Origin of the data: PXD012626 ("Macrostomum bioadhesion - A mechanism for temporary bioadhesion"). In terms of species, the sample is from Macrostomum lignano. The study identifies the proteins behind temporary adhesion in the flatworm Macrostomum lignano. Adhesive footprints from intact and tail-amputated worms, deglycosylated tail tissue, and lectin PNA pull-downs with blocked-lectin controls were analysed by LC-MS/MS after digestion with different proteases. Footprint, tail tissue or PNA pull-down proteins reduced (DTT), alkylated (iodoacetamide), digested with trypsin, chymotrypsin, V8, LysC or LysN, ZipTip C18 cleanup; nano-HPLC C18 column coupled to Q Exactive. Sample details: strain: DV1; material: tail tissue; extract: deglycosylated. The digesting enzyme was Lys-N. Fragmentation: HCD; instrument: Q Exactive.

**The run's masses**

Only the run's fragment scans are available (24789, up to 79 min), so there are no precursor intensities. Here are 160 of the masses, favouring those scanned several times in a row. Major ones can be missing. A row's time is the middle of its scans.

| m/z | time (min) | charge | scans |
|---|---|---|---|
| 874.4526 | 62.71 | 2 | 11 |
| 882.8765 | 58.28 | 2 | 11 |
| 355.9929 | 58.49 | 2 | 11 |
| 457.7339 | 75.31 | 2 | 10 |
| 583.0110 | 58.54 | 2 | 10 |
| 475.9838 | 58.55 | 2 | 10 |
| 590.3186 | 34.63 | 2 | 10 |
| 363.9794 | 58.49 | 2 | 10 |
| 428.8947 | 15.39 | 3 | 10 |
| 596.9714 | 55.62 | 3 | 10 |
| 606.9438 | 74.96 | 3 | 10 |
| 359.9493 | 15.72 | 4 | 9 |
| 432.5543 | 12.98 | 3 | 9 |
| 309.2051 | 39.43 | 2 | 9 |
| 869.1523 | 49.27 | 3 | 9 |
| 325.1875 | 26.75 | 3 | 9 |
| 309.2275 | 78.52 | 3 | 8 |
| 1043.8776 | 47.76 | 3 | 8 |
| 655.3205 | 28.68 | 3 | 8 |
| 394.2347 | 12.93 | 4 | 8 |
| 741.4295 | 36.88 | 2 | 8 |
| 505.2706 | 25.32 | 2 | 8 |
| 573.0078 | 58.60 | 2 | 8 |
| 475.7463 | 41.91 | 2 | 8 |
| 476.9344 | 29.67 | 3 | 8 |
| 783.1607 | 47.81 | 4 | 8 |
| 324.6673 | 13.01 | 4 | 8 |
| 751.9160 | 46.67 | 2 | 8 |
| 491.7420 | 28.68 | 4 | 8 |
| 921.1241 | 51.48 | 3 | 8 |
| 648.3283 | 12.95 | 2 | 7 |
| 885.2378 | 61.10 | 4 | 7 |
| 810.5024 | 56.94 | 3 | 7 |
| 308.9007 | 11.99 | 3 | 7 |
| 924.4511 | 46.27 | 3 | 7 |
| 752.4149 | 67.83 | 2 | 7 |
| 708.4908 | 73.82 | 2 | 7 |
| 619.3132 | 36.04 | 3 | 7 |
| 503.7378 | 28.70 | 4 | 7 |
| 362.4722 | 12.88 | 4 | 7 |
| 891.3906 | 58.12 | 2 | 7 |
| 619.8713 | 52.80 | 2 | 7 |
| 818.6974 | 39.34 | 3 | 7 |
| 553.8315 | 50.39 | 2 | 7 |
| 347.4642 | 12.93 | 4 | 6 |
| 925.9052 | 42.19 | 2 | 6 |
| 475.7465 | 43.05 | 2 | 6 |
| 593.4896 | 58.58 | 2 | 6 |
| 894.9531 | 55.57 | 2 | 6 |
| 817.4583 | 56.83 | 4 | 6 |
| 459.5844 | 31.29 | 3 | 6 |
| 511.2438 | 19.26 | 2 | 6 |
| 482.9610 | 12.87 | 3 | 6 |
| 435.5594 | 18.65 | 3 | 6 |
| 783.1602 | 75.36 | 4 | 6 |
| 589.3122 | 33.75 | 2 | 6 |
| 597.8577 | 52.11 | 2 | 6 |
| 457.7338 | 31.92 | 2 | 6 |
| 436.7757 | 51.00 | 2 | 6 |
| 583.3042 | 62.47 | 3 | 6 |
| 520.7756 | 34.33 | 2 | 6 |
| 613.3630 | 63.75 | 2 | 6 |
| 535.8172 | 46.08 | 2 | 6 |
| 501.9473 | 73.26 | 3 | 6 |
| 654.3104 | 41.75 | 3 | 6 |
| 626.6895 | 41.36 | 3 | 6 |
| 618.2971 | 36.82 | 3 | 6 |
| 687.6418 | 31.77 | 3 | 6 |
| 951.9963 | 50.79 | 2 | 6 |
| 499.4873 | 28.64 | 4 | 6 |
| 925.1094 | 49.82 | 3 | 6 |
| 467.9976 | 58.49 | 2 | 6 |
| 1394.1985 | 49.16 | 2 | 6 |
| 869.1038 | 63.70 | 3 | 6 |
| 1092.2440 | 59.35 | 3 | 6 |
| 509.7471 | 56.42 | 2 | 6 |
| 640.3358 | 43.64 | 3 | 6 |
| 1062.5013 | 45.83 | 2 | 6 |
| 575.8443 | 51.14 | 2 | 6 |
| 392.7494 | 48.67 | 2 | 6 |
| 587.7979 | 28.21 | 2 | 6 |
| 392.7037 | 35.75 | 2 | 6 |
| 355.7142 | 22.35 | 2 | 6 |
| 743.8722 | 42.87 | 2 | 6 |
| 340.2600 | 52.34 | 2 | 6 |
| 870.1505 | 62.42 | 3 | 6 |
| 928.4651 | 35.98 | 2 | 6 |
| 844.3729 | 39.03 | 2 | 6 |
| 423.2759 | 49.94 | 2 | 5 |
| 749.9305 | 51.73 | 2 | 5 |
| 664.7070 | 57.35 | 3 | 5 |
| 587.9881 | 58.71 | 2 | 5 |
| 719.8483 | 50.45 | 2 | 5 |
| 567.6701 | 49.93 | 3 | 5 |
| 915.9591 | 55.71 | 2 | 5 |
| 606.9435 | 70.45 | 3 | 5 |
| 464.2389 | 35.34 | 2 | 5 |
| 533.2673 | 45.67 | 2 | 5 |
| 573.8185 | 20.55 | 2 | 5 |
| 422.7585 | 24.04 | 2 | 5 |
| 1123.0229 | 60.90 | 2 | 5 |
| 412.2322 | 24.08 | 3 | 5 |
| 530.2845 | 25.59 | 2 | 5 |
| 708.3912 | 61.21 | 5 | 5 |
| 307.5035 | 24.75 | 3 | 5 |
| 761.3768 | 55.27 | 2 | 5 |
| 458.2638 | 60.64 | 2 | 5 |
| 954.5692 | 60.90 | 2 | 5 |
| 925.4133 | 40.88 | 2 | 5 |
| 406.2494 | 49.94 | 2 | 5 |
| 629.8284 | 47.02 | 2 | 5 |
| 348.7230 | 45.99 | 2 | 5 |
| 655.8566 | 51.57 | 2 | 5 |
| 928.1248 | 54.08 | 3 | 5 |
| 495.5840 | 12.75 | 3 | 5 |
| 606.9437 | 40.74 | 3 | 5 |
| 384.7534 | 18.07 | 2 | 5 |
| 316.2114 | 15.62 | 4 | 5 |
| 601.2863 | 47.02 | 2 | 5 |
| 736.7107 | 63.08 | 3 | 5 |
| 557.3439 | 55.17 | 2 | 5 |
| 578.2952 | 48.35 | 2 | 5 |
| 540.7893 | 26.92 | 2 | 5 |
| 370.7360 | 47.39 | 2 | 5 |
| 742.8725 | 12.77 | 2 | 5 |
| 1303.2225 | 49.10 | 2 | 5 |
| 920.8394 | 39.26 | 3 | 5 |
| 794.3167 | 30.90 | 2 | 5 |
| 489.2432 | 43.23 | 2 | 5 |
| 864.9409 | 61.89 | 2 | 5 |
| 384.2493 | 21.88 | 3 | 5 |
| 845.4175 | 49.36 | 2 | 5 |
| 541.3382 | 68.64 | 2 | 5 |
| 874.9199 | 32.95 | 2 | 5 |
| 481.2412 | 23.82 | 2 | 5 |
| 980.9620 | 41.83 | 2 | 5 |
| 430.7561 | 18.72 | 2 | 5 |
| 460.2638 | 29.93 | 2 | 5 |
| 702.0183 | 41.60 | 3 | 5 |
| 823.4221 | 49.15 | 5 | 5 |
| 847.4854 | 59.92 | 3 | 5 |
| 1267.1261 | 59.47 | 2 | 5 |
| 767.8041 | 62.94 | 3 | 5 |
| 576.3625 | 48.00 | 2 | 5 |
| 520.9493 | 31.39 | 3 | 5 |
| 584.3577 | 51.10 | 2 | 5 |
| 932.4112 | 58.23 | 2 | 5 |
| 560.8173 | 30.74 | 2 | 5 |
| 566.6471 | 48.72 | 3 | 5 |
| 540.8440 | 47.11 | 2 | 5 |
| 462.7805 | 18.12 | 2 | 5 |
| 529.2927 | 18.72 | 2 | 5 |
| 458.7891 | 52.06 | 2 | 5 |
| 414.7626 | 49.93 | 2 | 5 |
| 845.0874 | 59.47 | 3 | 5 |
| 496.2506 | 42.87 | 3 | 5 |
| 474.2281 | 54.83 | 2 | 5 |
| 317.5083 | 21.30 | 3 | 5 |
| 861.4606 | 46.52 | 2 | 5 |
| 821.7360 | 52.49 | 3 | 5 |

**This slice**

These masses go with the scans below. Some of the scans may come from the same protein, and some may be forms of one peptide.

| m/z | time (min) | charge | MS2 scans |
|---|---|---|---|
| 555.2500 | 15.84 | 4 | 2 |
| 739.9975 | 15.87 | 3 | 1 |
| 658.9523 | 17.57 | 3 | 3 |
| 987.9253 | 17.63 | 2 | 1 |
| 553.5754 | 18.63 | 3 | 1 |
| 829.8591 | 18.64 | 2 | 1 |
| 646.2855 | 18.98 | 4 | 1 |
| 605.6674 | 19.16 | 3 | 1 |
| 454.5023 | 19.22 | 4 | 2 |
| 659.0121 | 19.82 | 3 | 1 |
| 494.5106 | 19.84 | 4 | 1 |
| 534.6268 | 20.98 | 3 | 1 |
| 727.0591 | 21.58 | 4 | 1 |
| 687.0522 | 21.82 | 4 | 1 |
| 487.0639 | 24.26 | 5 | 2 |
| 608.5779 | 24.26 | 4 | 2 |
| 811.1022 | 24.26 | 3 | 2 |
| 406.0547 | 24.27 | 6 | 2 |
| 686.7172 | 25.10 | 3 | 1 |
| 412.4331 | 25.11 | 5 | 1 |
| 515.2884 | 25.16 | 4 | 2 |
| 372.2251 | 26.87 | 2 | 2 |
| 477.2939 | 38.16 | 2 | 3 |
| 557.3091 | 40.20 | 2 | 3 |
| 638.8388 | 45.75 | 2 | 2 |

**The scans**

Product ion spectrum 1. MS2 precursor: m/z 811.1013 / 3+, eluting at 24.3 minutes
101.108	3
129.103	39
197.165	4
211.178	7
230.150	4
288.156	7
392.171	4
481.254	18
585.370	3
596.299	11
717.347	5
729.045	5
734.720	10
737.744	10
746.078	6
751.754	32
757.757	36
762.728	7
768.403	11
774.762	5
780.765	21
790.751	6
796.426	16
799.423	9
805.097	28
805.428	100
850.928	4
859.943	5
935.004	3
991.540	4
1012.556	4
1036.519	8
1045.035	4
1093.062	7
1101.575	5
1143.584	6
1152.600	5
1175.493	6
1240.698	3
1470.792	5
Explained peaks: 805.428 prec-NH3+++; 805.097 prec-H2O+++; 481.254 y8++; 768.403 y20+++; 596.299 y10++; 734.720 y19+++; 1036.519 y18-NH3++; 1093.062 y19-NH3++; 1143.584 y20-NH3++; 1470.792 b13+; 717.347 y6-NH3+; 1101.575 y19++; 230.150 b2+; 392.171 y3+; 1045.035 y18++; 850.928 y14-NH3++; 585.370 b6+; 1240.698 b11+; 101.108 a1+
Putative peptide: KTLGGKEIRQETENISVRGRC[Carbamidomethyl], probability 90%

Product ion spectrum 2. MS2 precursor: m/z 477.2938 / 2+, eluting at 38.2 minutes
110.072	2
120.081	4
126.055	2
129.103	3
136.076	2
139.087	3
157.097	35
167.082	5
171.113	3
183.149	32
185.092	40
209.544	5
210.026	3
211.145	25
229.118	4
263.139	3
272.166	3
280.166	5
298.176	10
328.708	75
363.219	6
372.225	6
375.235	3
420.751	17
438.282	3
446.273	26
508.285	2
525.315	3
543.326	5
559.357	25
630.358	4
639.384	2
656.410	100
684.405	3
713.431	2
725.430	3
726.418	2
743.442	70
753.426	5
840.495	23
Explained peaks: 656.410 y6+; 328.708 y6++; 743.442 y7+; 185.092 int(PS); 157.097 int(PS-CO); 183.149 a2+; 446.273 y4+; 559.357 y5+; 211.145 b2+; 840.495 y8+; 420.751 y8++; 298.176 b3+; 372.225 y7++; 363.219 y7-H2O++; 280.166 b3-H2O+; 167.082 int(PS-H2O); 725.430 y7-H2O+; 375.235 y3+; 525.315 int(PLARS); 438.282 int(PLAR); 639.384 y6-NH3+; 726.418 y7-NH3+
Putative peptide: LPSPLARSL, probability 99%

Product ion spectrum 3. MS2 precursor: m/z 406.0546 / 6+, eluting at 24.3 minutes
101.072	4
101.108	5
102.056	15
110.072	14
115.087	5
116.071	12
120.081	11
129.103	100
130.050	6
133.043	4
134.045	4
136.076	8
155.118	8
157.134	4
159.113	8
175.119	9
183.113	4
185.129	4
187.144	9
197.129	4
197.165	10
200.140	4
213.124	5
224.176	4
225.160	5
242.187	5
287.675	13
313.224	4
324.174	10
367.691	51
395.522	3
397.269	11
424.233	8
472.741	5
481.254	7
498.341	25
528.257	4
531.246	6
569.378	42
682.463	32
Explained peaks: 367.691 y6++; 102.056 E immonium; 324.174 y5++; 424.233 y7++; 481.254 y8++; 531.246 y4-NH3+; 213.124 b2-NH3+; 472.741 y8-NH3++; 101.108 a1+; 101.072 Q immonium; 133.043 C(cam) immonium
Putative peptide: KTLGGKEIRQETENISVRGRC[Carbamidomethyl], probability 60%

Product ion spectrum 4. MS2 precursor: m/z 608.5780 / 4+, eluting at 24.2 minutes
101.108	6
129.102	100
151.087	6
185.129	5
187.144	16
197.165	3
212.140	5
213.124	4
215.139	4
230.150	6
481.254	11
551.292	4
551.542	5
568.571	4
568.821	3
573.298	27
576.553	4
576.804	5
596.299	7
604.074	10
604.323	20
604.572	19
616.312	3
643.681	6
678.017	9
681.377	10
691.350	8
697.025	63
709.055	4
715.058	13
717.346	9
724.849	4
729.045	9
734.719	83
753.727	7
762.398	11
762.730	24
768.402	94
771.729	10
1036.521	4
The same neutral mass as scan 1, at another charge and at about the same time. Shared peaks include scan 1's b2+, y8++, y10++, y19+++ and y20+++.
Explained peaks: 768.402 y20+++; 734.719 y19+++; 697.025 y18+++; 573.298 y14+++; 604.323 prec-NH3++++; 604.572 prec-NH3++++ iso1; 187.144 int(TL-CO); 481.254 y8++; 604.074 prec-H2O++++; 678.017 y17+++; 717.346 y6-NH3+; 596.299 y10++; 101.108 a1+; 230.150 b2+; 212.140 b2-H2O+; 576.804 y20++++ iso1; 551.542 y19++++ iso1; 724.849 y12++; 213.124 b2-NH3+; 215.139 int(TL); 1036.521 y18-NH3++; 551.292 y19++++; 576.553 y20++++; 616.312 y15+++
Putative peptide: KTLGGKEIRQETENISVRGRC[Carbamidomethyl], probability 90%

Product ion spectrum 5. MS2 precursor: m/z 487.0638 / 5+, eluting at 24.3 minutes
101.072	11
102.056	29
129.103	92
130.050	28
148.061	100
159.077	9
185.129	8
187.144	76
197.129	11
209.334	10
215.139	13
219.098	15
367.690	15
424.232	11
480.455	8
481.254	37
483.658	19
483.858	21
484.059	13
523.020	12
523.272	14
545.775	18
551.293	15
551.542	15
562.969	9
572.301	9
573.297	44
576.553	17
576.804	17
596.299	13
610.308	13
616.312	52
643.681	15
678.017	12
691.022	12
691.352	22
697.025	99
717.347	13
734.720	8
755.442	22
Same neutral mass as scan 4, at another charge and at about the same time. The peaks in common include that scan's y8++, y10++, y14+++, y15+++, y17+++, y18+++ and y19+++.
Explained peaks: 697.025 y18+++; 616.312 y15+++; 573.297 y14+++; 481.254 y8++; 102.056 E immonium; 483.858 prec-NH3^5 iso1; 483.658 prec-NH3^5; 545.775 y9++; 367.690 y6++; 717.347 y6-NH3+; 484.059 prec-NH3^5 iso2; 596.299 y10++; 678.017 y17+++; 424.232 y7++; 101.072 Q immonium; 734.720 y19+++
Putative peptide: KTLGGKEIRQETENISVRGRC[Carbamidomethyl], probability 99%

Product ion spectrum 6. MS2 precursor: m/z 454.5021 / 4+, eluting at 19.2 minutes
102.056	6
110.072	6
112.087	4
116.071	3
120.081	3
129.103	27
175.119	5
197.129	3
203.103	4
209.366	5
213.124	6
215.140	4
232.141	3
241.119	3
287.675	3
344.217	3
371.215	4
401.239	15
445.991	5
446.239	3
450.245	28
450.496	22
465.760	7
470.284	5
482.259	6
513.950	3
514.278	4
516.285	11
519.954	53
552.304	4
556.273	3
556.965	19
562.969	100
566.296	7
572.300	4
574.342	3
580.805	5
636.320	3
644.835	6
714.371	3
Explained peaks: 562.969 y14+++; 519.954 y13+++; 450.245 prec-NH3++++; 450.496 prec-NH3++++ iso1; 401.239 y7++; 516.285 y9++; 465.760 y8++; 102.056 E immonium; 644.835 y11++; 482.259 y12+++; 580.805 y10++; 470.284 y4-NH3+; 175.119 y1+; 112.087 R-NH3 immonium; 371.215 y3-NH3+; 241.119 b2-NH3+; 232.141 y2+; 636.320 y11-NH3++; 344.217 y6++; 574.342 y5+; 287.675 y5++; 556.273 b9-NH3++
Putative peptide: KEIRQETENISVRGR, probability 99%

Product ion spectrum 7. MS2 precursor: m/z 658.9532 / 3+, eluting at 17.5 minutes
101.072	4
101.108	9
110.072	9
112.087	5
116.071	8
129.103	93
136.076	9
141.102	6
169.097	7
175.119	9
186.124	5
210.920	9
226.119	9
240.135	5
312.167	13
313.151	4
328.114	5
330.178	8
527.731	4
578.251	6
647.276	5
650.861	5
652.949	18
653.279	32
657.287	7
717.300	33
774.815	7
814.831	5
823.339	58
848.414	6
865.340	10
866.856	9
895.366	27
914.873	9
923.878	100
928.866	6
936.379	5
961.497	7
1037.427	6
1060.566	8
Explained peaks: 923.878 y17++; 823.339 y14++; 717.300 y12++; 653.279 prec-NH3+++; 895.366 y16++; 652.949 prec-H2O+++; 312.167 b4-H2O+; 865.340 y7-NH3+; 914.873 y17-H2O++; 136.076 Y immonium; 175.119 y1+; 866.856 y15++; 226.119 b3-NH3+; 101.108 a1+; 330.178 b4+; 774.815 y13++; 169.097 b2-NH3+; 657.287 b7+; 1037.427 y9-NH3+; 578.251 y10++; 186.124 b2+; 936.379 y8-NH3+; 328.114 int(PDD); 814.831 y14-NH3++; 112.087 R-NH3 immonium; 313.151 b4-NH3+; 527.731 y9++
Putative peptide: KGGSPDDYTTAGSC[Carbamidomethyl]SRC[Carbamidomethyl]R, probability 99%

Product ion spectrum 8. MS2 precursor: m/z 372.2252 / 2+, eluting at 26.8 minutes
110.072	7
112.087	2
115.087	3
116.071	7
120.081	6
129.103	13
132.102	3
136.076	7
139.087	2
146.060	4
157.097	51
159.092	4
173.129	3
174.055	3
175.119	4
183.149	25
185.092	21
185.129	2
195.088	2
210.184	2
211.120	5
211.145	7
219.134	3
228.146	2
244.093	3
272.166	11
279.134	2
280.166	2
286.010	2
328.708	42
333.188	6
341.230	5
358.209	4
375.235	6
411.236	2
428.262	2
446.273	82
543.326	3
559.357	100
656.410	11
Relative to scan 2, the neutral mass is about 210.14 Da lighter. Recurring here: that scan's y3+, y4+, y5+, y6+ and y6++.
Explained peaks: 559.357 y5+; 446.273 y4+; 157.097 a2+; 328.708 y6++; 183.149 int(PL-CO); 185.092 b2+; 656.410 y6+; 211.145 int(PL); 375.235 y3+; 341.230 int(LAR); 358.209 y3-NH3+; 219.134 y2+; 132.102 y1+; 228.146 int(AR); 280.166 b3-H2O+; 185.129 int(LA); 428.262 y4-H2O+; 112.087 R-NH3 immonium
Putative peptide: SPLARSL, probability 99%

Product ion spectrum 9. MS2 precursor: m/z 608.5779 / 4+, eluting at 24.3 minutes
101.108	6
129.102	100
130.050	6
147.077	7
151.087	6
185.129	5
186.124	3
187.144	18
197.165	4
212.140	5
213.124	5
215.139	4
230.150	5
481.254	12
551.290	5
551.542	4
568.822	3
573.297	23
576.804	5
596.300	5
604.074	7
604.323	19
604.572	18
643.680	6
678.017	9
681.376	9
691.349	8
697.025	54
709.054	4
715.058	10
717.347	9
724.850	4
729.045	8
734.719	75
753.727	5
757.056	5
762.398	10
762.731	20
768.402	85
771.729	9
Same neutral mass as scan 5, at another charge and at about the same time. Shared peaks include that scan's y8++, y10++, y14+++, y17+++, y18+++ and y19+++.
Explained peaks: 768.402 y20+++; 734.719 y19+++; 697.025 y18+++; 573.297 y14+++; 604.323 prec-NH3++++; 187.144 int(TL-CO); 604.572 prec-NH3++++ iso1; 481.254 y8++; 678.017 y17+++; 717.347 y6-NH3+; 604.074 prec-H2O++++; 101.108 a1+; 596.300 y10++; 213.124 b2-NH3+; 230.150 b2+; 212.140 b2-H2O+; 551.290 y19++++; 551.542 y19++++ iso1; 215.139 int(TL); 724.850 y12++; 186.124 int(GK)
Putative peptide: KTLGGKEIRQETENISVRGRC[Carbamidomethyl], probability 90%

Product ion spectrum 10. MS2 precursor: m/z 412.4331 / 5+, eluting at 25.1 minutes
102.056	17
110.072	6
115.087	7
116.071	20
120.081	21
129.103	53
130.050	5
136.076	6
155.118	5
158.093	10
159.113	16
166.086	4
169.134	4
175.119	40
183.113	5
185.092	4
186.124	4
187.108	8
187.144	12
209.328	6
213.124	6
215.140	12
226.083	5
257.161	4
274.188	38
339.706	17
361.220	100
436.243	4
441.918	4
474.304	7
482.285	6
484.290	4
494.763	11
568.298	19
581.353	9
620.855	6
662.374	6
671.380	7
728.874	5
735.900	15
Explained peaks: 361.220 y3+; 175.119 y1+; 274.188 y2+; 102.056 E immonium; 159.113 int(SV-CO); 735.900 b13++; 187.144 int(TL-CO); 215.140 int(TL); 158.093 y1-NH3+; 187.108 int(SV); 671.380 b12++; 474.304 y4+; 620.855 b11++; 213.124 b2-NH3+; 662.374 b12-H2O++; 728.874 y12-NH3++; 257.161 y2-NH3+; 186.124 int(GK)
Putative peptide: KTLGGKEIRQETENISVR, probability 90%

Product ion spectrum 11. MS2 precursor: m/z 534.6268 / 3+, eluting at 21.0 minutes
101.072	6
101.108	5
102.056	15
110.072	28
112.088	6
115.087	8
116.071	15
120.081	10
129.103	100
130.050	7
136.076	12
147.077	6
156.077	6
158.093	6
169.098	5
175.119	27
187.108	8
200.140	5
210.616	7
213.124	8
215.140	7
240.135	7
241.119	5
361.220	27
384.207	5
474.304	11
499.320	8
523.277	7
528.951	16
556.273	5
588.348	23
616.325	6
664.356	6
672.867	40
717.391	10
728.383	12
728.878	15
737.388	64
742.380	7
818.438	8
Compared with scan 10, this peptide measures about 456.27 Da lighter. The peaks in common include that scan's y1+, y3+ and y4+.
Explained peaks: 737.388 y12++; 672.867 y11++; 361.220 y3+; 175.119 y1+; 588.348 y5+; 528.951 prec-NH3+++; 728.878 y12-NH3++; 102.056 E immonium; 728.383 y12-H2O++; 474.304 y4+; 717.391 y6+; 187.108 int(SV); 818.438 y7+; 240.135 b2-H2O+; 101.072 Q immonium; 616.325 y10++; 664.356 y11-NH3++; 112.088 R-NH3 immonium; 158.093 y1-NH3+; 556.273 b9-NH3++; 241.119 b2-NH3+; 169.098 int(SV-H2O); 101.108 a1+; 384.207 b6-NH3++
Putative peptide: KEIRQETENISVR, probability 99%

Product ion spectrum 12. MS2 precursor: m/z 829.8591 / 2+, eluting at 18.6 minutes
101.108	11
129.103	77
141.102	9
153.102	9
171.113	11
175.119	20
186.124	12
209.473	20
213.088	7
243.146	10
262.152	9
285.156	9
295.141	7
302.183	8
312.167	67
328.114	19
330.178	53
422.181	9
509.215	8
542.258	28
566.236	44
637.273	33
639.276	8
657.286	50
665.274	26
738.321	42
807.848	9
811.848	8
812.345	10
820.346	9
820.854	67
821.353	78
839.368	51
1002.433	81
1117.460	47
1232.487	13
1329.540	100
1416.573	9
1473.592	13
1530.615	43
Against scan 7, this peptide measures about 316.13 Da lighter. Recurring here: that scan's b2+, b4+, b7+ and y1+. Shifted by that mass, divided by the ion's charge: that scan's y14++ to 665.274 (y12++ here).
Explained peaks: 1329.540 y12+; 1002.433 y9+; 821.353 prec-NH3++; 820.854 prec-H2O++; 312.167 b4-H2O+; 330.178 b4+; 839.368 y8+; 657.286 b7+; 1117.460 y10+; 566.236 y5+; 1530.615 y15+; 738.321 y7+; 637.273 y6+; 542.258 b6+; 665.274 y12++; 175.119 y1+; 328.114 int(PDD); 1232.487 y11+; 1473.592 y14+; 186.124 b2+; 101.108 a1+; 243.146 b3+; 820.346 b8+; 422.181 y3+; 1416.573 y13+; 262.152 y2+; 302.183 a4+; 509.215 y4+; 639.276 b7-H2O+; 213.088 int(PD)
Putative peptide: KGGSPDDYTTAGSC[Carbamidomethyl]SR, probability 99%

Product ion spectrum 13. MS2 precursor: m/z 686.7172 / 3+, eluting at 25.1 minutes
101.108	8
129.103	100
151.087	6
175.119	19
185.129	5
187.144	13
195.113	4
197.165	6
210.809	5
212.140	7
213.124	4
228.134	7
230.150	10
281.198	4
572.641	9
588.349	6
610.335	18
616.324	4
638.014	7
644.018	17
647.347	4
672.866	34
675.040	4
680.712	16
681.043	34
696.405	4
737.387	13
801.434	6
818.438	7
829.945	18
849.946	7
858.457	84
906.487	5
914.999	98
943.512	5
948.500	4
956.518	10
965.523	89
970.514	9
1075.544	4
Against scan 1, this peptide measures about 373.15 Da lighter. The peaks in common include scan 1's b2+. Shifted by that mass, divided by the ion's charge: scan 1's y18++ to 858.457 (y15++ here), y19++ to 914.999 (y16++ here), y19+++ to 610.335 (y16+++ here), y20+++ to 644.018 (y17+++ here).
Explained peaks: 914.999 y16++; 965.523 y17++; 858.457 y15++; 672.866 y11++; 681.043 prec-NH3+++; 175.119 y1+; 610.335 y16+++; 829.945 y14++; 644.018 y17+++; 680.712 prec-H2O+++; 737.387 y12++; 956.518 y17-H2O++; 230.150 b2+; 572.641 y15+++; 101.108 a1+; 212.140 b2-H2O+; 849.946 y15-NH3++; 228.134 int(NI); 818.438 y7+; 801.434 y13++; 588.349 y5+; 906.487 y16-NH3++; 213.124 b2-NH3+; 1075.544 y9+; 616.324 y10++; 696.405 b7-H2O+
Putative peptide: KTLGGKEIRQETENISVR, probability 99%

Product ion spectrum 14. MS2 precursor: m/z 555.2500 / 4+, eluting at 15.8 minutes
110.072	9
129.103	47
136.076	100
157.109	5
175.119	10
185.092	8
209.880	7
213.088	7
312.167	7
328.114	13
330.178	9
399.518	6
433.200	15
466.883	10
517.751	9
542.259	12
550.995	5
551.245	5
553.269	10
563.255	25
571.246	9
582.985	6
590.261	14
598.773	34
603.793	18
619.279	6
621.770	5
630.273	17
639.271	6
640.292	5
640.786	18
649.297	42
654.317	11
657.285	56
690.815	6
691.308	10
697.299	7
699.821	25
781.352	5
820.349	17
Against scan 7, the neutral mass is about 243.13 Da heavier. Recurring here: that scan's b4+, b7+ and y1+. Moved by the same mass, divided by the ion's charge: that scan's y9++ to 649.297 (y11++ here), y10++ to 699.821 (y12++ here).
Explained peaks: 136.076 Y immonium; 657.285 b7+; 649.297 y11++; 598.773 y10++; 563.255 y9++; 699.821 y12++; 640.786 y11-NH3++; 820.349 b8+; 630.273 y16+++; 433.200 y11+++; 590.261 y10-NH3++; 328.114 int(PDD); 542.259 b6+; 691.308 y12-NH3++; 466.883 y12+++; 175.119 y1+; 330.178 b4+; 185.092 int(SP); 697.299 y19+++; 312.167 b4-H2O+; 213.088 int(PD); 690.815 y12-H2O++; 399.518 y10+++; 639.271 b7-H2O+; 551.245 prec-NH3++++ iso1; 550.995 prec-NH3++++; 640.292 y11-H2O++; 157.109 y1-H2O+; 781.352 y13++
Putative peptide: KGGSPDDYTTAGSC[Carbamidomethyl]SRC[Carbamidomethyl]RSR, probability 99%

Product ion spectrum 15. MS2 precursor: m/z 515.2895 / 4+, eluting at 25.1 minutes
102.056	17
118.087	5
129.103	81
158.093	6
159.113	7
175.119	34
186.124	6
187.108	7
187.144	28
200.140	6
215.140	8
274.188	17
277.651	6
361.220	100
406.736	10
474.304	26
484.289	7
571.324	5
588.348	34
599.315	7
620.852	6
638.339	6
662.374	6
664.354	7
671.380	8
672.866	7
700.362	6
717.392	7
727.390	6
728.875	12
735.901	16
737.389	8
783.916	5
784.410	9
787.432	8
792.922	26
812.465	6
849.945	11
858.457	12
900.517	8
The same neutral mass as scan 10, in a different charge state and at about the same time. The peaks in common include scan 10's b11++, b12++, b13++, y1+, y2+, y3+ and y4+.
Explained peaks: 361.220 y3+; 175.119 y1+; 588.348 y5+; 187.144 int(TL-CO); 474.304 y4+; 792.922 b14++; 274.188 y2+; 102.056 E immonium; 735.901 b13++; 858.457 y15++; 728.875 y12-NH3++; 849.945 y15-NH3++; 784.410 b14-NH3++; 737.389 y12++; 215.140 int(TL); 671.380 b12++; 717.392 y6+; 672.866 y11++; 664.354 y11-NH3++; 159.113 int(SV-CO); 187.108 int(SV); 186.124 int(GK); 158.093 y1-NH3+; 662.374 b12-H2O++; 700.362 y6-NH3+; 620.852 b11++; 727.390 b13-NH3++; 783.916 b14-H2O++; 571.324 y5-NH3+
Putative peptide: KTLGGKEIRQETENISVR, probability 99%

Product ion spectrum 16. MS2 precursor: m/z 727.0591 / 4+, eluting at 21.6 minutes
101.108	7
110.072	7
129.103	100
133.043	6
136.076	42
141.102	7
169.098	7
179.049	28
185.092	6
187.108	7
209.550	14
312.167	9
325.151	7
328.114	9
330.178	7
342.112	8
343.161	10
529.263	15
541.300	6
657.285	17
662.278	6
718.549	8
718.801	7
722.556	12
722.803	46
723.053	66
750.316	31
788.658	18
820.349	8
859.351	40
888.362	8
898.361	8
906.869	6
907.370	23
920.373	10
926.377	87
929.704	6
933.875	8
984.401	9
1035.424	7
Relative to scan 14, this peptide measures about 687.24 Da heavier. Shared peaks include scan 14's b4+, b7+ and b8+. Moved by the same mass, divided by the ion's charge: that scan's y9++ to 906.869 (y15++ here), y11+++ to 662.278 (y17+++ here), y16+++ to 859.351 (y22+++ here), y19+++ to 926.377 (y25+++ here).
Explained peaks: 926.377 y25+++; 723.053 prec-NH3++++ iso1; 722.803 prec-NH3++++; 136.076 Y immonium; 859.351 y22+++; 750.316 y19+++; 179.049 y1+; 907.370 y24+++; 788.658 y20+++; 657.285 b7+; 722.556 prec-H2O++++; 328.114 int(PDD); 312.167 b4-H2O+; 984.401 y17-NH3++; 898.361 y15-NH3++; 933.875 y16-NH3++; 888.362 y23+++; 820.349 b8+; 342.112 y2+; 169.098 b2-NH3+; 330.178 b4+; 101.108 a1+; 185.092 int(SP); 133.043 C(cam) immonium; 906.869 y15++; 662.278 y17+++
Putative peptide: KGGSPDDYTTAGSC[Carbamidomethyl]SRC[Carbamidomethyl]RSRGSGYYC[Carbamidomethyl], probability 90%

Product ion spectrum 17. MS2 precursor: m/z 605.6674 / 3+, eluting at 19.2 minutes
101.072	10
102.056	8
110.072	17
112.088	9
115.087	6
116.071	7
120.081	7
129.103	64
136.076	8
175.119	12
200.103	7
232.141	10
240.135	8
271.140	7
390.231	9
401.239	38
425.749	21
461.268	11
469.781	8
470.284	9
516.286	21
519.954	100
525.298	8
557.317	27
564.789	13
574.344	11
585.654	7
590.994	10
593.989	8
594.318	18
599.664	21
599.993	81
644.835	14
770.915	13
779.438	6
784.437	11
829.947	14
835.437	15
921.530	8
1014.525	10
Same neutral mass as scan 6, at another charge and at about the same time. Shared peaks include that scan's y1+, y2+, y5+, y7++, y9++, y11++ and y13+++.
Explained peaks: 519.954 y13+++; 599.993 prec-NH3+++; 401.239 y7++; 557.317 y5-NH3+; 516.286 y9++; 599.664 prec-H2O+++; 835.437 y14-NH3++; 644.835 y11++; 564.789 b9++; 770.915 y13-NH3++; 175.119 y1+; 784.437 b6+; 574.344 y5+; 1014.525 b8+; 101.072 Q immonium; 232.141 y2+; 470.284 y4-NH3+; 112.088 R-NH3 immonium; 240.135 b2-H2O+; 102.056 E immonium
Putative peptide: KEIRQETENISVRGR, probability 99%

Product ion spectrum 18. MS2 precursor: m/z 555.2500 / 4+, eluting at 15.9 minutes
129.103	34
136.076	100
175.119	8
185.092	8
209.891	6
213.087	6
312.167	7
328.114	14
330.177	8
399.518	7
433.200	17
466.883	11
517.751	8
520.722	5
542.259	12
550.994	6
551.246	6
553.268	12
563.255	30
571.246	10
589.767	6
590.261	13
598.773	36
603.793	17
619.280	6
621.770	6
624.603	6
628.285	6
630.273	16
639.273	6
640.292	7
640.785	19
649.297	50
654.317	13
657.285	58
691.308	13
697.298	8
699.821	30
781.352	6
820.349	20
Same precursor as scan 14 and at about the same time. The peaks in common include that scan's y10+++, y11++, y11+++, y12++, y12+++, y13++, y16+++ and y19+++.
Explained peaks: 136.076 Y immonium; 657.285 b7+; 649.297 y11++; 598.773 y10++; 563.255 y9++; 699.821 y12++; 820.349 b8+; 640.785 y11-NH3++; 433.200 y11+++; 630.273 y16+++; 328.114 int(PDD); 691.308 y12-NH3++; 590.261 y10-NH3++; 542.259 b6+; 466.883 y12+++; 697.298 y19+++; 185.092 int(SP); 330.177 b4+; 175.119 y1+; 640.292 y11-H2O++; 399.518 y10+++; 312.167 b4-H2O+; 639.273 b7-H2O+; 589.767 y10-H2O++; 550.994 prec-NH3++++; 213.087 int(PD); 781.352 y13++; 551.246 prec-NH3++++ iso1
Putative peptide: KGGSPDDYTTAGSC[Carbamidomethyl]SRC[Carbamidomethyl]RSR, probability 99%

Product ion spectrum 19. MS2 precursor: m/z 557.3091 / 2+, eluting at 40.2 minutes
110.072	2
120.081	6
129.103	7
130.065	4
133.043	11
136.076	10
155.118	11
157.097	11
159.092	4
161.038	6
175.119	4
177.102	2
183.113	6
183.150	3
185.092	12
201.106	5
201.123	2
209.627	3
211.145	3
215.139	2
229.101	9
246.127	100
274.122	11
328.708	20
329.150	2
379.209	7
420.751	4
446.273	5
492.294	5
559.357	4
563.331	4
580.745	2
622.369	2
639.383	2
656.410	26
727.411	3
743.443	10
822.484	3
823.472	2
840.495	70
Compared with scan 2, this peptide measures about 160.03 Da heavier. Recurring here: scan 2's y4+, y5+, y6+, y6++, y7+, y8+ and y8++.
Explained peaks: 246.127 a2+; 840.495 y8+; 656.410 y6+; 328.708 y6++; 185.092 int(PS); 157.097 int(PS-CO); 274.122 b2+; 133.043 a1+; 743.443 y7+; 446.273 y4+; 420.751 y8++; 559.357 y5+; 183.150 int(LP-CO); 822.484 y8-H2O+; 211.145 int(LP); 201.123 y2-H2O+; 823.472 y8-NH3+; 639.383 y6-NH3+; 622.369 int(PSPLAR)
Putative peptide: C[Carbamidomethyl]LPSPLARSL, probability 99%

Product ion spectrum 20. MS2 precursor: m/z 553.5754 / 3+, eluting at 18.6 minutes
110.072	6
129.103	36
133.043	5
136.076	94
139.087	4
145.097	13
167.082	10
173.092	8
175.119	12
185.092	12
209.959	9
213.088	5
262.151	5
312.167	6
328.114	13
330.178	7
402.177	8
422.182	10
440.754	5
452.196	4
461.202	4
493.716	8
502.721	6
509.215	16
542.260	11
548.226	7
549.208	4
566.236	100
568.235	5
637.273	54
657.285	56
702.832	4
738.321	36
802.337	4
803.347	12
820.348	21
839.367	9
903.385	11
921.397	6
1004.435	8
Same neutral mass as scan 12, in a different charge state and at about the same time. Recurring here: scan 12's y1+, y2+, y3+, y4+, y5+, y6+, y7+ and y8+.
Explained peaks: 566.236 y5+; 136.076 Y immonium; 657.285 b7+; 637.273 y6+; 738.321 y7+; 820.348 b8+; 509.215 y4+; 145.097 int(TA-CO); 328.114 int(PDD); 175.119 y1+; 185.092 int(SP); 542.260 b6+; 903.385 b9-H2O+; 422.182 y3+; 167.082 int(SP-H2O); 839.367 y8+; 173.092 int(TA); 1004.435 b10-H2O+; 330.178 b4+; 548.226 y5-H2O+; 312.167 b4-H2O+; 502.721 b10-H2O++; 921.397 b9+; 262.151 y2+; 213.088 int(PD); 133.043 C(cam) immonium; 549.208 y5-NH3+; 452.196 b9-H2O++; 461.202 b9++; 802.337 b8-H2O+
Putative peptide: KGGSPDDYTTAGSC[Carbamidomethyl]SR, probability 99%

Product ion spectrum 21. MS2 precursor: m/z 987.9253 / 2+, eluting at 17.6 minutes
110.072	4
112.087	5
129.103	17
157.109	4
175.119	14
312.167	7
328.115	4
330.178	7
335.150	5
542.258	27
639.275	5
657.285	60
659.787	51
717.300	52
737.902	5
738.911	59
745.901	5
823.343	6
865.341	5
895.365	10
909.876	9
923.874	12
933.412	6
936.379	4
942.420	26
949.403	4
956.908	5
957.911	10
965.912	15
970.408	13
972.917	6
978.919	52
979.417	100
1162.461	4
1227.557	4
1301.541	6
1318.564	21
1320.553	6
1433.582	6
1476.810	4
Same neutral mass as scan 7, in a different charge state and at about the same time. Shared peaks include that scan's b4+, b7+, y1+, y12++, y14++, y16++ and y17++.
Explained peaks: 979.417 prec-NH3++; 657.285 b7+; 978.919 prec-H2O++; 717.300 y12++; 659.787 y11++; 542.258 b6+; 1318.564 y11+; 175.119 y1+; 923.874 y17++; 895.365 y16++; 312.167 b4-H2O+; 330.178 b4+; 823.343 y14++; 1301.541 y11-NH3+; 1433.582 y12+; 335.150 y2+; 112.087 R-NH3 immonium; 865.341 y7-NH3+; 639.275 b7-H2O+; 157.109 y1-H2O+; 936.379 y8-NH3+; 328.115 int(PDD)
Putative peptide: KGGSPDDYTTAGSC[Carbamidomethyl]SRC[Carbamidomethyl]R, probability 90%

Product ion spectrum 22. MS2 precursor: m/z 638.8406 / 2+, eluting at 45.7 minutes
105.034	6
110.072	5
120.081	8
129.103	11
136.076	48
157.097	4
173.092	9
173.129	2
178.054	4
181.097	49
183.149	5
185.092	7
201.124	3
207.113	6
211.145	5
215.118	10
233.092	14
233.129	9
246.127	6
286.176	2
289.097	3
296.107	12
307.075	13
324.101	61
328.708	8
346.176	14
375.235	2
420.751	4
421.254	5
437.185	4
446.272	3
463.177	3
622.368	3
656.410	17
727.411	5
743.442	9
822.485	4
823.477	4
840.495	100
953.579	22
Against scan 19, the neutral mass is about 163.06 Da heavier. Recurring here: that scan's y4+, y6+, y6++, y7+, y8+ and y8++. Shifted by that mass: that scan's b2+ to 437.185 (b3+ here).
Explained peaks: 840.495 y8+; 324.101 b2+; 136.076 Y immonium; 953.579 y9+; 656.410 y6+; 296.107 a2+; 743.442 y7+; 328.708 y6++; 185.092 int(PS); 421.254 y8++ iso1; 211.145 int(LP); 183.149 int(LP-CO); 420.751 y8++; 437.185 b3+; 157.097 int(PS-CO); 822.485 y8-H2O+; 446.272 y4+; 622.368 int(PSPLAR); 201.124 y2-H2O+; 375.235 y3+
Putative peptide: YC[Carbamidomethyl]LPSPLARSL, probability 99%

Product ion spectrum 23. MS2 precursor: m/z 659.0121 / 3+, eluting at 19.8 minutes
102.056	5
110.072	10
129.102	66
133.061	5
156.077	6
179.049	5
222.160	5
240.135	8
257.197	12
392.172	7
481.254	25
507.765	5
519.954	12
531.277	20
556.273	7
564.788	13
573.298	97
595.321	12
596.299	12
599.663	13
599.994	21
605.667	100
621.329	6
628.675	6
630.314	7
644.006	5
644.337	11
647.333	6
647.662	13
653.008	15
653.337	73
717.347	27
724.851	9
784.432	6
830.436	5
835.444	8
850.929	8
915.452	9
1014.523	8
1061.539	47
Compared with scan 17, this peptide measures about 160.03 Da heavier. The peaks in common include that scan's b6+, b8+ and b9++. Moved by the same mass, divided by the ion's charge: scan 17's y2+ to 392.172 (y3+ here), y7++ to 481.254 (y8++ here), y9++ to 596.299 (y10++ here), y11++ to 724.851 (y12++ here), y13+++ to 573.298 (y14+++ here).
Explained peaks: 573.298 y14+++; 653.337 prec-NH3+++; 717.347 y6-NH3+; 481.254 y8++; 653.008 prec-H2O+++; 564.788 b9++; 596.299 y10++; 915.452 y15-NH3++; 724.851 y12++; 1014.523 b8+; 850.929 y14-NH3++; 240.135 b2-H2O+; 630.314 y5-NH3+; 392.172 y3+; 556.273 b9-NH3++; 621.329 b10++; 784.432 b6+; 830.436 y7-NH3+; 102.056 E immonium; 507.765 b8++; 179.049 y1+
Putative peptide: KEIRQETENISVRGRC[Carbamidomethyl], probability 99%

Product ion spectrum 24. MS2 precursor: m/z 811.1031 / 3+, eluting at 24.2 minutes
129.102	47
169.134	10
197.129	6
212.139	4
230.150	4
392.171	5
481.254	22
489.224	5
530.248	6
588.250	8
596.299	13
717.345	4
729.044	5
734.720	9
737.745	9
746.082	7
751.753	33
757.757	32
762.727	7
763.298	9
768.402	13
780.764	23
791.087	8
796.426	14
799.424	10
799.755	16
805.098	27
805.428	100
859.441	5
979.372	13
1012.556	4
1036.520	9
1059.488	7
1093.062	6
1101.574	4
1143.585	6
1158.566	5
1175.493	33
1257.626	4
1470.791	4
Same neutral mass as scan 4, in a different charge state and at about the same time. Recurring here: scan 4's b2+, y8++, y10++, y19+++ and y20+++.
Explained peaks: 805.428 prec-NH3+++; 805.098 prec-H2O+++; 481.254 y8++; 596.299 y10++; 768.402 y20+++; 734.720 y19+++; 1036.520 y18-NH3++; 1093.062 y19-NH3++; 1143.585 y20-NH3++; 859.441 y14++; 392.171 y3+; 1101.574 y19++; 230.150 b2+; 1470.791 b13+; 212.139 b2-H2O+; 717.345 y6-NH3+
Putative peptide: KTLGGKEIRQETENISVRGRC[Carbamidomethyl], probability 90%

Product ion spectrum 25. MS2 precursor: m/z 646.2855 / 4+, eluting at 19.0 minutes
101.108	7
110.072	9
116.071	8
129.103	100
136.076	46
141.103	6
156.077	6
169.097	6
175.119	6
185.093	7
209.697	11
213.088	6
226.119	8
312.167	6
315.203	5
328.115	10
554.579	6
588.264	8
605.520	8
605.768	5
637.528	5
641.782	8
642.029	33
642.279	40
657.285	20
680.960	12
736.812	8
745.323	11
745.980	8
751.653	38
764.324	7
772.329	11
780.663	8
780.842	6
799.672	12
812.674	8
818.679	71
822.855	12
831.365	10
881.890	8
Relative to scan 16, the neutral mass is about 323.09 Da lighter. The peaks in common include scan 16's b7+. Moved by the same mass, divided by the ion's charge: that scan's y15++ to 745.323 (y13++ here), y17+++ to 554.579 (y15+++ here), y20+++ to 680.960 (y18+++ here), y22+++ to 751.653 (y20+++ here), y23+++ to 780.663 (y21+++ here).
Explained peaks: 818.679 y23+++; 136.076 Y immonium; 642.279 prec-NH3++++ iso1; 751.653 y20+++; 642.029 prec-NH3++++; 657.285 b7+; 680.960 y18+++; 822.855 y15-NH3++; 799.672 y22+++; 745.323 y13++; 772.329 y14-NH3++; 831.365 y15++; 328.115 int(PDD); 226.119 b3-NH3+; 780.663 y21+++; 736.812 y13-NH3++; 641.782 prec-H2O++++; 881.890 y16++; 588.264 y16+++; 101.108 a1+; 185.093 int(SP); 169.097 b2-NH3+; 780.842 y14++; 213.088 int(PD); 554.579 y15+++; 312.167 b4-H2O+
Putative peptide: KGGSPDDYTTAGSC[Carbamidomethyl]SRC[Carbamidomethyl]RSRGSGY, probability 90%

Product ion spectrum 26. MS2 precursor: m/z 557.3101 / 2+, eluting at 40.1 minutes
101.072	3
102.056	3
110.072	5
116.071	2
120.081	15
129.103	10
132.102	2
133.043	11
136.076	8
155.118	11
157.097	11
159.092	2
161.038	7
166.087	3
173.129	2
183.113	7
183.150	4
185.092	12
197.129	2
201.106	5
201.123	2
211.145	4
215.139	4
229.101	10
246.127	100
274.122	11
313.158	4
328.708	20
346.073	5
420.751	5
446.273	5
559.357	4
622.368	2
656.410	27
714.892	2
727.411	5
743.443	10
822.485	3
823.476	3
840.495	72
The same precursor as scan 19 and at about the same time. Recurring here: scan 19's b2+, y4+, y5+, y6+, y6++, y7+, y8+ and y8++.
Explained peaks: 246.127 a2+; 840.495 y8+; 656.410 y6+; 328.708 y6++; 185.092 int(PS); 157.097 int(PS-CO); 133.043 a1+; 274.122 b2+; 743.443 y7+; 446.273 y4+; 420.751 y8++; 183.150 int(LP-CO); 211.145 int(LP); 559.357 y5+; 822.485 y8-H2O+; 823.476 y8-NH3+; 132.102 y1+; 622.368 int(PSPLAR); 201.123 y2-H2O+
Putative peptide: C[Carbamidomethyl]LPSPLARSL, probability 99%

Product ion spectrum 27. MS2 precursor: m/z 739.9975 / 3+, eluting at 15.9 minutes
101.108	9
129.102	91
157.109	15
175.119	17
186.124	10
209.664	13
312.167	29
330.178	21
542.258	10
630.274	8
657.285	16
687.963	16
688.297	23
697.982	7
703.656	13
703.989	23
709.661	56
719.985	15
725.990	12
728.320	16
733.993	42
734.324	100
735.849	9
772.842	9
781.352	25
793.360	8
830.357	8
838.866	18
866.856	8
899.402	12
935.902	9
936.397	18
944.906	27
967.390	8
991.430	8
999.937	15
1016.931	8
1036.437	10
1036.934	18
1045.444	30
The same neutral mass as scan 14, at another charge and at about the same time. Recurring here: that scan's b4+, b6+, b7+, y1+ and y13++.
Explained peaks: 734.324 prec-NH3+++; 733.993 prec-H2O+++; 1045.444 y19++; 312.167 b4-H2O+; 944.906 y16++; 781.352 y13++; 330.178 b4+; 838.866 y14++; 1036.934 y19-NH3++; 936.397 y16-NH3++; 175.119 y1+; 657.285 b7+; 157.109 y1-H2O+; 1036.437 y19-H2O++; 186.124 b2+; 542.258 b6+; 101.108 a1+; 772.842 y13-NH3++; 935.902 y16-H2O++; 830.357 y14-NH3++; 1016.931 y18++
Putative peptide: KGGSPDDYTTAGSC[Carbamidomethyl]SRC[Carbamidomethyl]RSR, probability 90%

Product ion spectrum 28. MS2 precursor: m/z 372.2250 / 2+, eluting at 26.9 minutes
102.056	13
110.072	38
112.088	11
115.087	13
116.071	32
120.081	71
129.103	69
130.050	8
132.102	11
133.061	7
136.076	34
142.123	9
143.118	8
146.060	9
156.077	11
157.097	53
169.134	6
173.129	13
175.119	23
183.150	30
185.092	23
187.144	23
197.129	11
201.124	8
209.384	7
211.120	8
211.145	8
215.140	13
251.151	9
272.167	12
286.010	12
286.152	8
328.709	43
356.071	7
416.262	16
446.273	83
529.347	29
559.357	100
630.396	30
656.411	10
Same precursor as scan 8 and at about the same time. The peaks in common include that scan's b2+, y1+, y4+, y5+, y6+ and y6++.
Explained peaks: 559.357 y5+; 446.273 y4+; 157.097 a2+; 328.709 y6++; 185.092 b2+; 132.102 y1+; 112.088 R-NH3 immonium; 656.411 y6+; 201.124 y2-H2O+
Putative peptide: SPLARSL, probability 95%

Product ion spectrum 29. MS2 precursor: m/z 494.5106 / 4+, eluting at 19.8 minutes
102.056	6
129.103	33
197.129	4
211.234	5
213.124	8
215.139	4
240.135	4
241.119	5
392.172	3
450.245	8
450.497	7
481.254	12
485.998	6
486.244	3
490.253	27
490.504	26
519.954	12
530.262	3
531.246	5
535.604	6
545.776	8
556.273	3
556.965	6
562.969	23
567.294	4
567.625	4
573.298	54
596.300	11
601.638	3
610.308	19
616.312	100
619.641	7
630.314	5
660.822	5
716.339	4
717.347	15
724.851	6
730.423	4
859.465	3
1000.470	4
The same neutral mass as scan 23, in a different charge state and at about the same time. The peaks in common include that scan's y3+, y8++, y10++, y12++ and y14+++.
Explained peaks: 616.312 y15+++; 573.298 y14+++; 490.253 prec-NH3++++; 490.504 prec-NH3++++ iso1; 717.347 y6-NH3+; 481.254 y8++; 596.300 y10++; 545.776 y9++; 102.056 E immonium; 535.604 y13+++; 724.851 y12++; 660.822 y11++; 630.314 y5-NH3+; 241.119 b2-NH3+; 531.246 y4-NH3+; 240.135 b2-H2O+; 716.339 y12-NH3++; 392.172 y3+; 556.273 b9-NH3++; 530.262 y4-H2O+
Putative peptide: KEIRQETENISVRGRC[Carbamidomethyl], probability 99%

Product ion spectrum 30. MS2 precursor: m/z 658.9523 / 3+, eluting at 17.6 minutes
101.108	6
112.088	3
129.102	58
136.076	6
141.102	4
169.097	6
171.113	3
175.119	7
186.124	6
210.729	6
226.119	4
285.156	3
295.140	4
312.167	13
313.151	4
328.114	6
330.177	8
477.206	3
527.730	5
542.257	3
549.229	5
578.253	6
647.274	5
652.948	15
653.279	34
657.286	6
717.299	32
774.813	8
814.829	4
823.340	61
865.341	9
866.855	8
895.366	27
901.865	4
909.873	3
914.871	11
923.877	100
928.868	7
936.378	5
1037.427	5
The same neutral mass as scan 21, at another charge and at about the same time. Recurring here: that scan's b4+, b6+, b7+, y1+, y12++, y14++, y16++ and y17++.
Explained peaks: 923.877 y17++; 823.340 y14++; 653.279 prec-NH3+++; 717.299 y12++; 895.366 y16++; 652.948 prec-H2O+++; 312.167 b4-H2O+; 914.871 y17-H2O++; 865.341 y7-NH3+; 866.855 y15++; 774.813 y13++; 330.177 b4+; 175.119 y1+; 136.076 Y immonium; 657.286 b7+; 186.124 b2+; 328.114 int(PDD); 578.253 y10++; 101.108 a1+; 169.097 b2-NH3+; 527.730 y9++; 936.378 y8-NH3+; 1037.427 y9-NH3+; 814.829 y14-NH3++; 226.119 b3-NH3+; 313.151 b4-NH3+; 477.206 y8++; 542.257 b6+; 112.088 R-NH3 immonium
Putative peptide: KGGSPDDYTTAGSC[Carbamidomethyl]SRC[Carbamidomethyl]R, probability 99%

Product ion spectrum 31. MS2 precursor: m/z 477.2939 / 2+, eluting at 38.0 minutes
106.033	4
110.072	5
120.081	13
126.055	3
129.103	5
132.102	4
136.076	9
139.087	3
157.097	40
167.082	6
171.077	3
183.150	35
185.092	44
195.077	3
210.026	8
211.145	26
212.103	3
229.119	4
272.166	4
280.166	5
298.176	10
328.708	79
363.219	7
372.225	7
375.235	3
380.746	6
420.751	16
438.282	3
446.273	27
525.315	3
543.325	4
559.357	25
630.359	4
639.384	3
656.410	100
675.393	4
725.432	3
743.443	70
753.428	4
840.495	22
Same precursor as scan 2 and at about the same time. The peaks in common include that scan's y4+, y5+, y6+, y6++, y7+, y7++, y8+ and y8++.
Explained peaks: 656.410 y6+; 328.708 y6++; 743.443 y7+; 185.092 int(PS); 157.097 int(PS-CO); 183.150 a2+; 446.273 y4+; 211.145 b2+; 559.357 y5+; 840.495 y8+; 420.751 y8++; 298.176 b3+; 372.225 y7++; 363.219 y7-H2O++; 167.082 int(PS-H2O); 280.166 b3-H2O+; 132.102 y1+; 375.235 y3+; 525.315 int(PLARS); 725.432 y7-H2O+; 438.282 int(PLAR); 639.384 y6-NH3+
Putative peptide: LPSPLARSL, probability 99%

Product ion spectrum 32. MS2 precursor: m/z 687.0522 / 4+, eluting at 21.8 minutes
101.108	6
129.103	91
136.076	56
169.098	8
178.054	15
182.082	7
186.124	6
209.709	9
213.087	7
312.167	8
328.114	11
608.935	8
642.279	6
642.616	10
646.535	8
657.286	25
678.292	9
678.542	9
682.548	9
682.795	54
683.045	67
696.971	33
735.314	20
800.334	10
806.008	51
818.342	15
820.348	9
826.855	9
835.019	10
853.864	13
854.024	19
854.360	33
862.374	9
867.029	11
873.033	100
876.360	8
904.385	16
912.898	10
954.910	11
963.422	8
Compared with scan 16, this peptide measures about 160.03 Da lighter. The peaks in common include scan 16's b7+ and b8+. Moved by the same mass, divided by the ion's charge: scan 16's y2+ to 182.082 (y1+ here), y15++ to 826.855 (y14++ here), y17+++ to 608.935 (y16+++ here), y19+++ to 696.971 (y18+++ here), y20+++ to 735.314 (y19+++ here).
Explained peaks: 873.033 y24+++; 683.045 prec-NH3++++ iso1; 136.076 Y immonium; 682.795 prec-NH3++++; 806.008 y21+++; 696.971 y18+++; 854.360 y23+++ iso1; 657.286 b7+; 735.314 y19+++; 854.024 y23+++; 818.342 y14-NH3++; 853.864 y15-NH3++; 954.910 y17-NH3++; 328.114 int(PDD); 835.019 y22+++; 912.898 y16++; 642.616 y17+++; 682.548 prec-H2O++++; 820.348 b8+; 826.855 y14++; 862.374 y15++; 312.167 b4-H2O+; 608.935 y16+++; 169.098 b2-NH3+; 963.422 y17++; 182.082 y1+; 213.087 int(PD); 101.108 a1+; 186.124 b2+
Putative peptide: KGGSPDDYTTAGSC[Carbamidomethyl]SRC[Carbamidomethyl]RSRGSGYY, probability 90%

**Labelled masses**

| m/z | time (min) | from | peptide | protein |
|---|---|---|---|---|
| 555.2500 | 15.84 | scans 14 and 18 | KGGSPDDYTTAGSC[Carbamidomethyl]SRC[Carbamidomethyl]RSR | Uncharacterized protein (A0A267EEH9) |
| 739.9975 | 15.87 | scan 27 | KGGSPDDYTTAGSC[Carbamidomethyl]SRC[Carbamidomethyl]RSR | Uncharacterized protein (A0A267EEH9) |
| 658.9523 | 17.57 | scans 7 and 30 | KGGSPDDYTTAGSC[Carbamidomethyl]SRC[Carbamidomethyl]R | Uncharacterized protein (A0A267EEH9) |
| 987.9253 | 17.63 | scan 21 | KGGSPDDYTTAGSC[Carbamidomethyl]SRC[Carbamidomethyl]R | Uncharacterized protein (A0A267EEH9) |
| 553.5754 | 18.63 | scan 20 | KGGSPDDYTTAGSC[Carbamidomethyl]SR | Uncharacterized protein (A0A267EEH9) |
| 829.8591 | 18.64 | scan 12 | KGGSPDDYTTAGSC[Carbamidomethyl]SR | Uncharacterized protein (A0A267EEH9) |
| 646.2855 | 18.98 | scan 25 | KGGSPDDYTTAGSC[Carbamidomethyl]SRC[Carbamidomethyl]RSRGSGY | Uncharacterized protein (A0A267EEH9) |
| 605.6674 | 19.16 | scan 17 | KEIRQETENISVRGR | Uncharacterized protein (A0A267EEH9) |
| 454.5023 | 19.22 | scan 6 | KEIRQETENISVRGR | Uncharacterized protein (A0A267EEH9) |
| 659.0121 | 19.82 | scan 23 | KEIRQETENISVRGRC[Carbamidomethyl] | Uncharacterized protein (A0A267EEH9) |
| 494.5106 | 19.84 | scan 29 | KEIRQETENISVRGRC[Carbamidomethyl] | Uncharacterized protein (A0A267EEH9) |
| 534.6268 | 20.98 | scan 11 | KEIRQETENISVR | Uncharacterized protein (A0A267EEH9) |
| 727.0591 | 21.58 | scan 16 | KGGSPDDYTTAGSC[Carbamidomethyl]SRC[Carbamidomethyl]RSRGSGYYC[Carbamidomethyl] | Uncharacterized protein (A0A267EEH9) |
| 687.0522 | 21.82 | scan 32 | KGGSPDDYTTAGSC[Carbamidomethyl]SRC[Carbamidomethyl]RSRGSGYY | Uncharacterized protein (A0A267EEH9) |
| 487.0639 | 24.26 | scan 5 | KTLGGKEIRQETENISVRGRC[Carbamidomethyl] | Uncharacterized protein (A0A267EEH9) |
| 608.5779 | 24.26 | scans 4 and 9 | KTLGGKEIRQETENISVRGRC[Carbamidomethyl] | Uncharacterized protein (A0A267EEH9) |
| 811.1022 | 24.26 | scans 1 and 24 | KTLGGKEIRQETENISVRGRC[Carbamidomethyl] | Uncharacterized protein (A0A267EEH9) |
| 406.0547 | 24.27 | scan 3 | KTLGGKEIRQETENISVRGRC[Carbamidomethyl] (uncertain) | Uncharacterized protein (A0A267EEH9), if the peptide is right |
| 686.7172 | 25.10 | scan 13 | KTLGGKEIRQETENISVR | Uncharacterized protein (A0A267EEH9) |
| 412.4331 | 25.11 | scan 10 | KTLGGKEIRQETENISVR | Uncharacterized protein (A0A267EEH9) |
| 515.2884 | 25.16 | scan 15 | KTLGGKEIRQETENISVR | Uncharacterized protein (A0A267EEH9) |
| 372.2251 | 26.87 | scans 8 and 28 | SPLARSL | Uncharacterized protein (A0A267EEH9) |
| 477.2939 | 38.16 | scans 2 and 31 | LPSPLARSL | Uncharacterized protein (A0A267EEH9) |
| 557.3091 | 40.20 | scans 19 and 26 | C[Carbamidomethyl]LPSPLARSL | Uncharacterized protein (A0A267EEH9) |
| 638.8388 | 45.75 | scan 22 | YC[Carbamidomethyl]LPSPLARSL | Uncharacterized protein (A0A267EEH9) |

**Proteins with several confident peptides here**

- Scans 1, 2, 4, 5, 6, 7, 8, 9, 10, 11, 12, 13, 14, 15, 16, 17, 18, 19, 20, 21, 22, 23, 24, 25, 26, 27, 28, 29, 30, 31 and 32: 15 peptides of Uncharacterized protein (BOX15_Mlig017599g1, A0A267EEH9). These scans cover residues 80-100 and 105-139 of its 164 residues. Scan 3 may belong here too.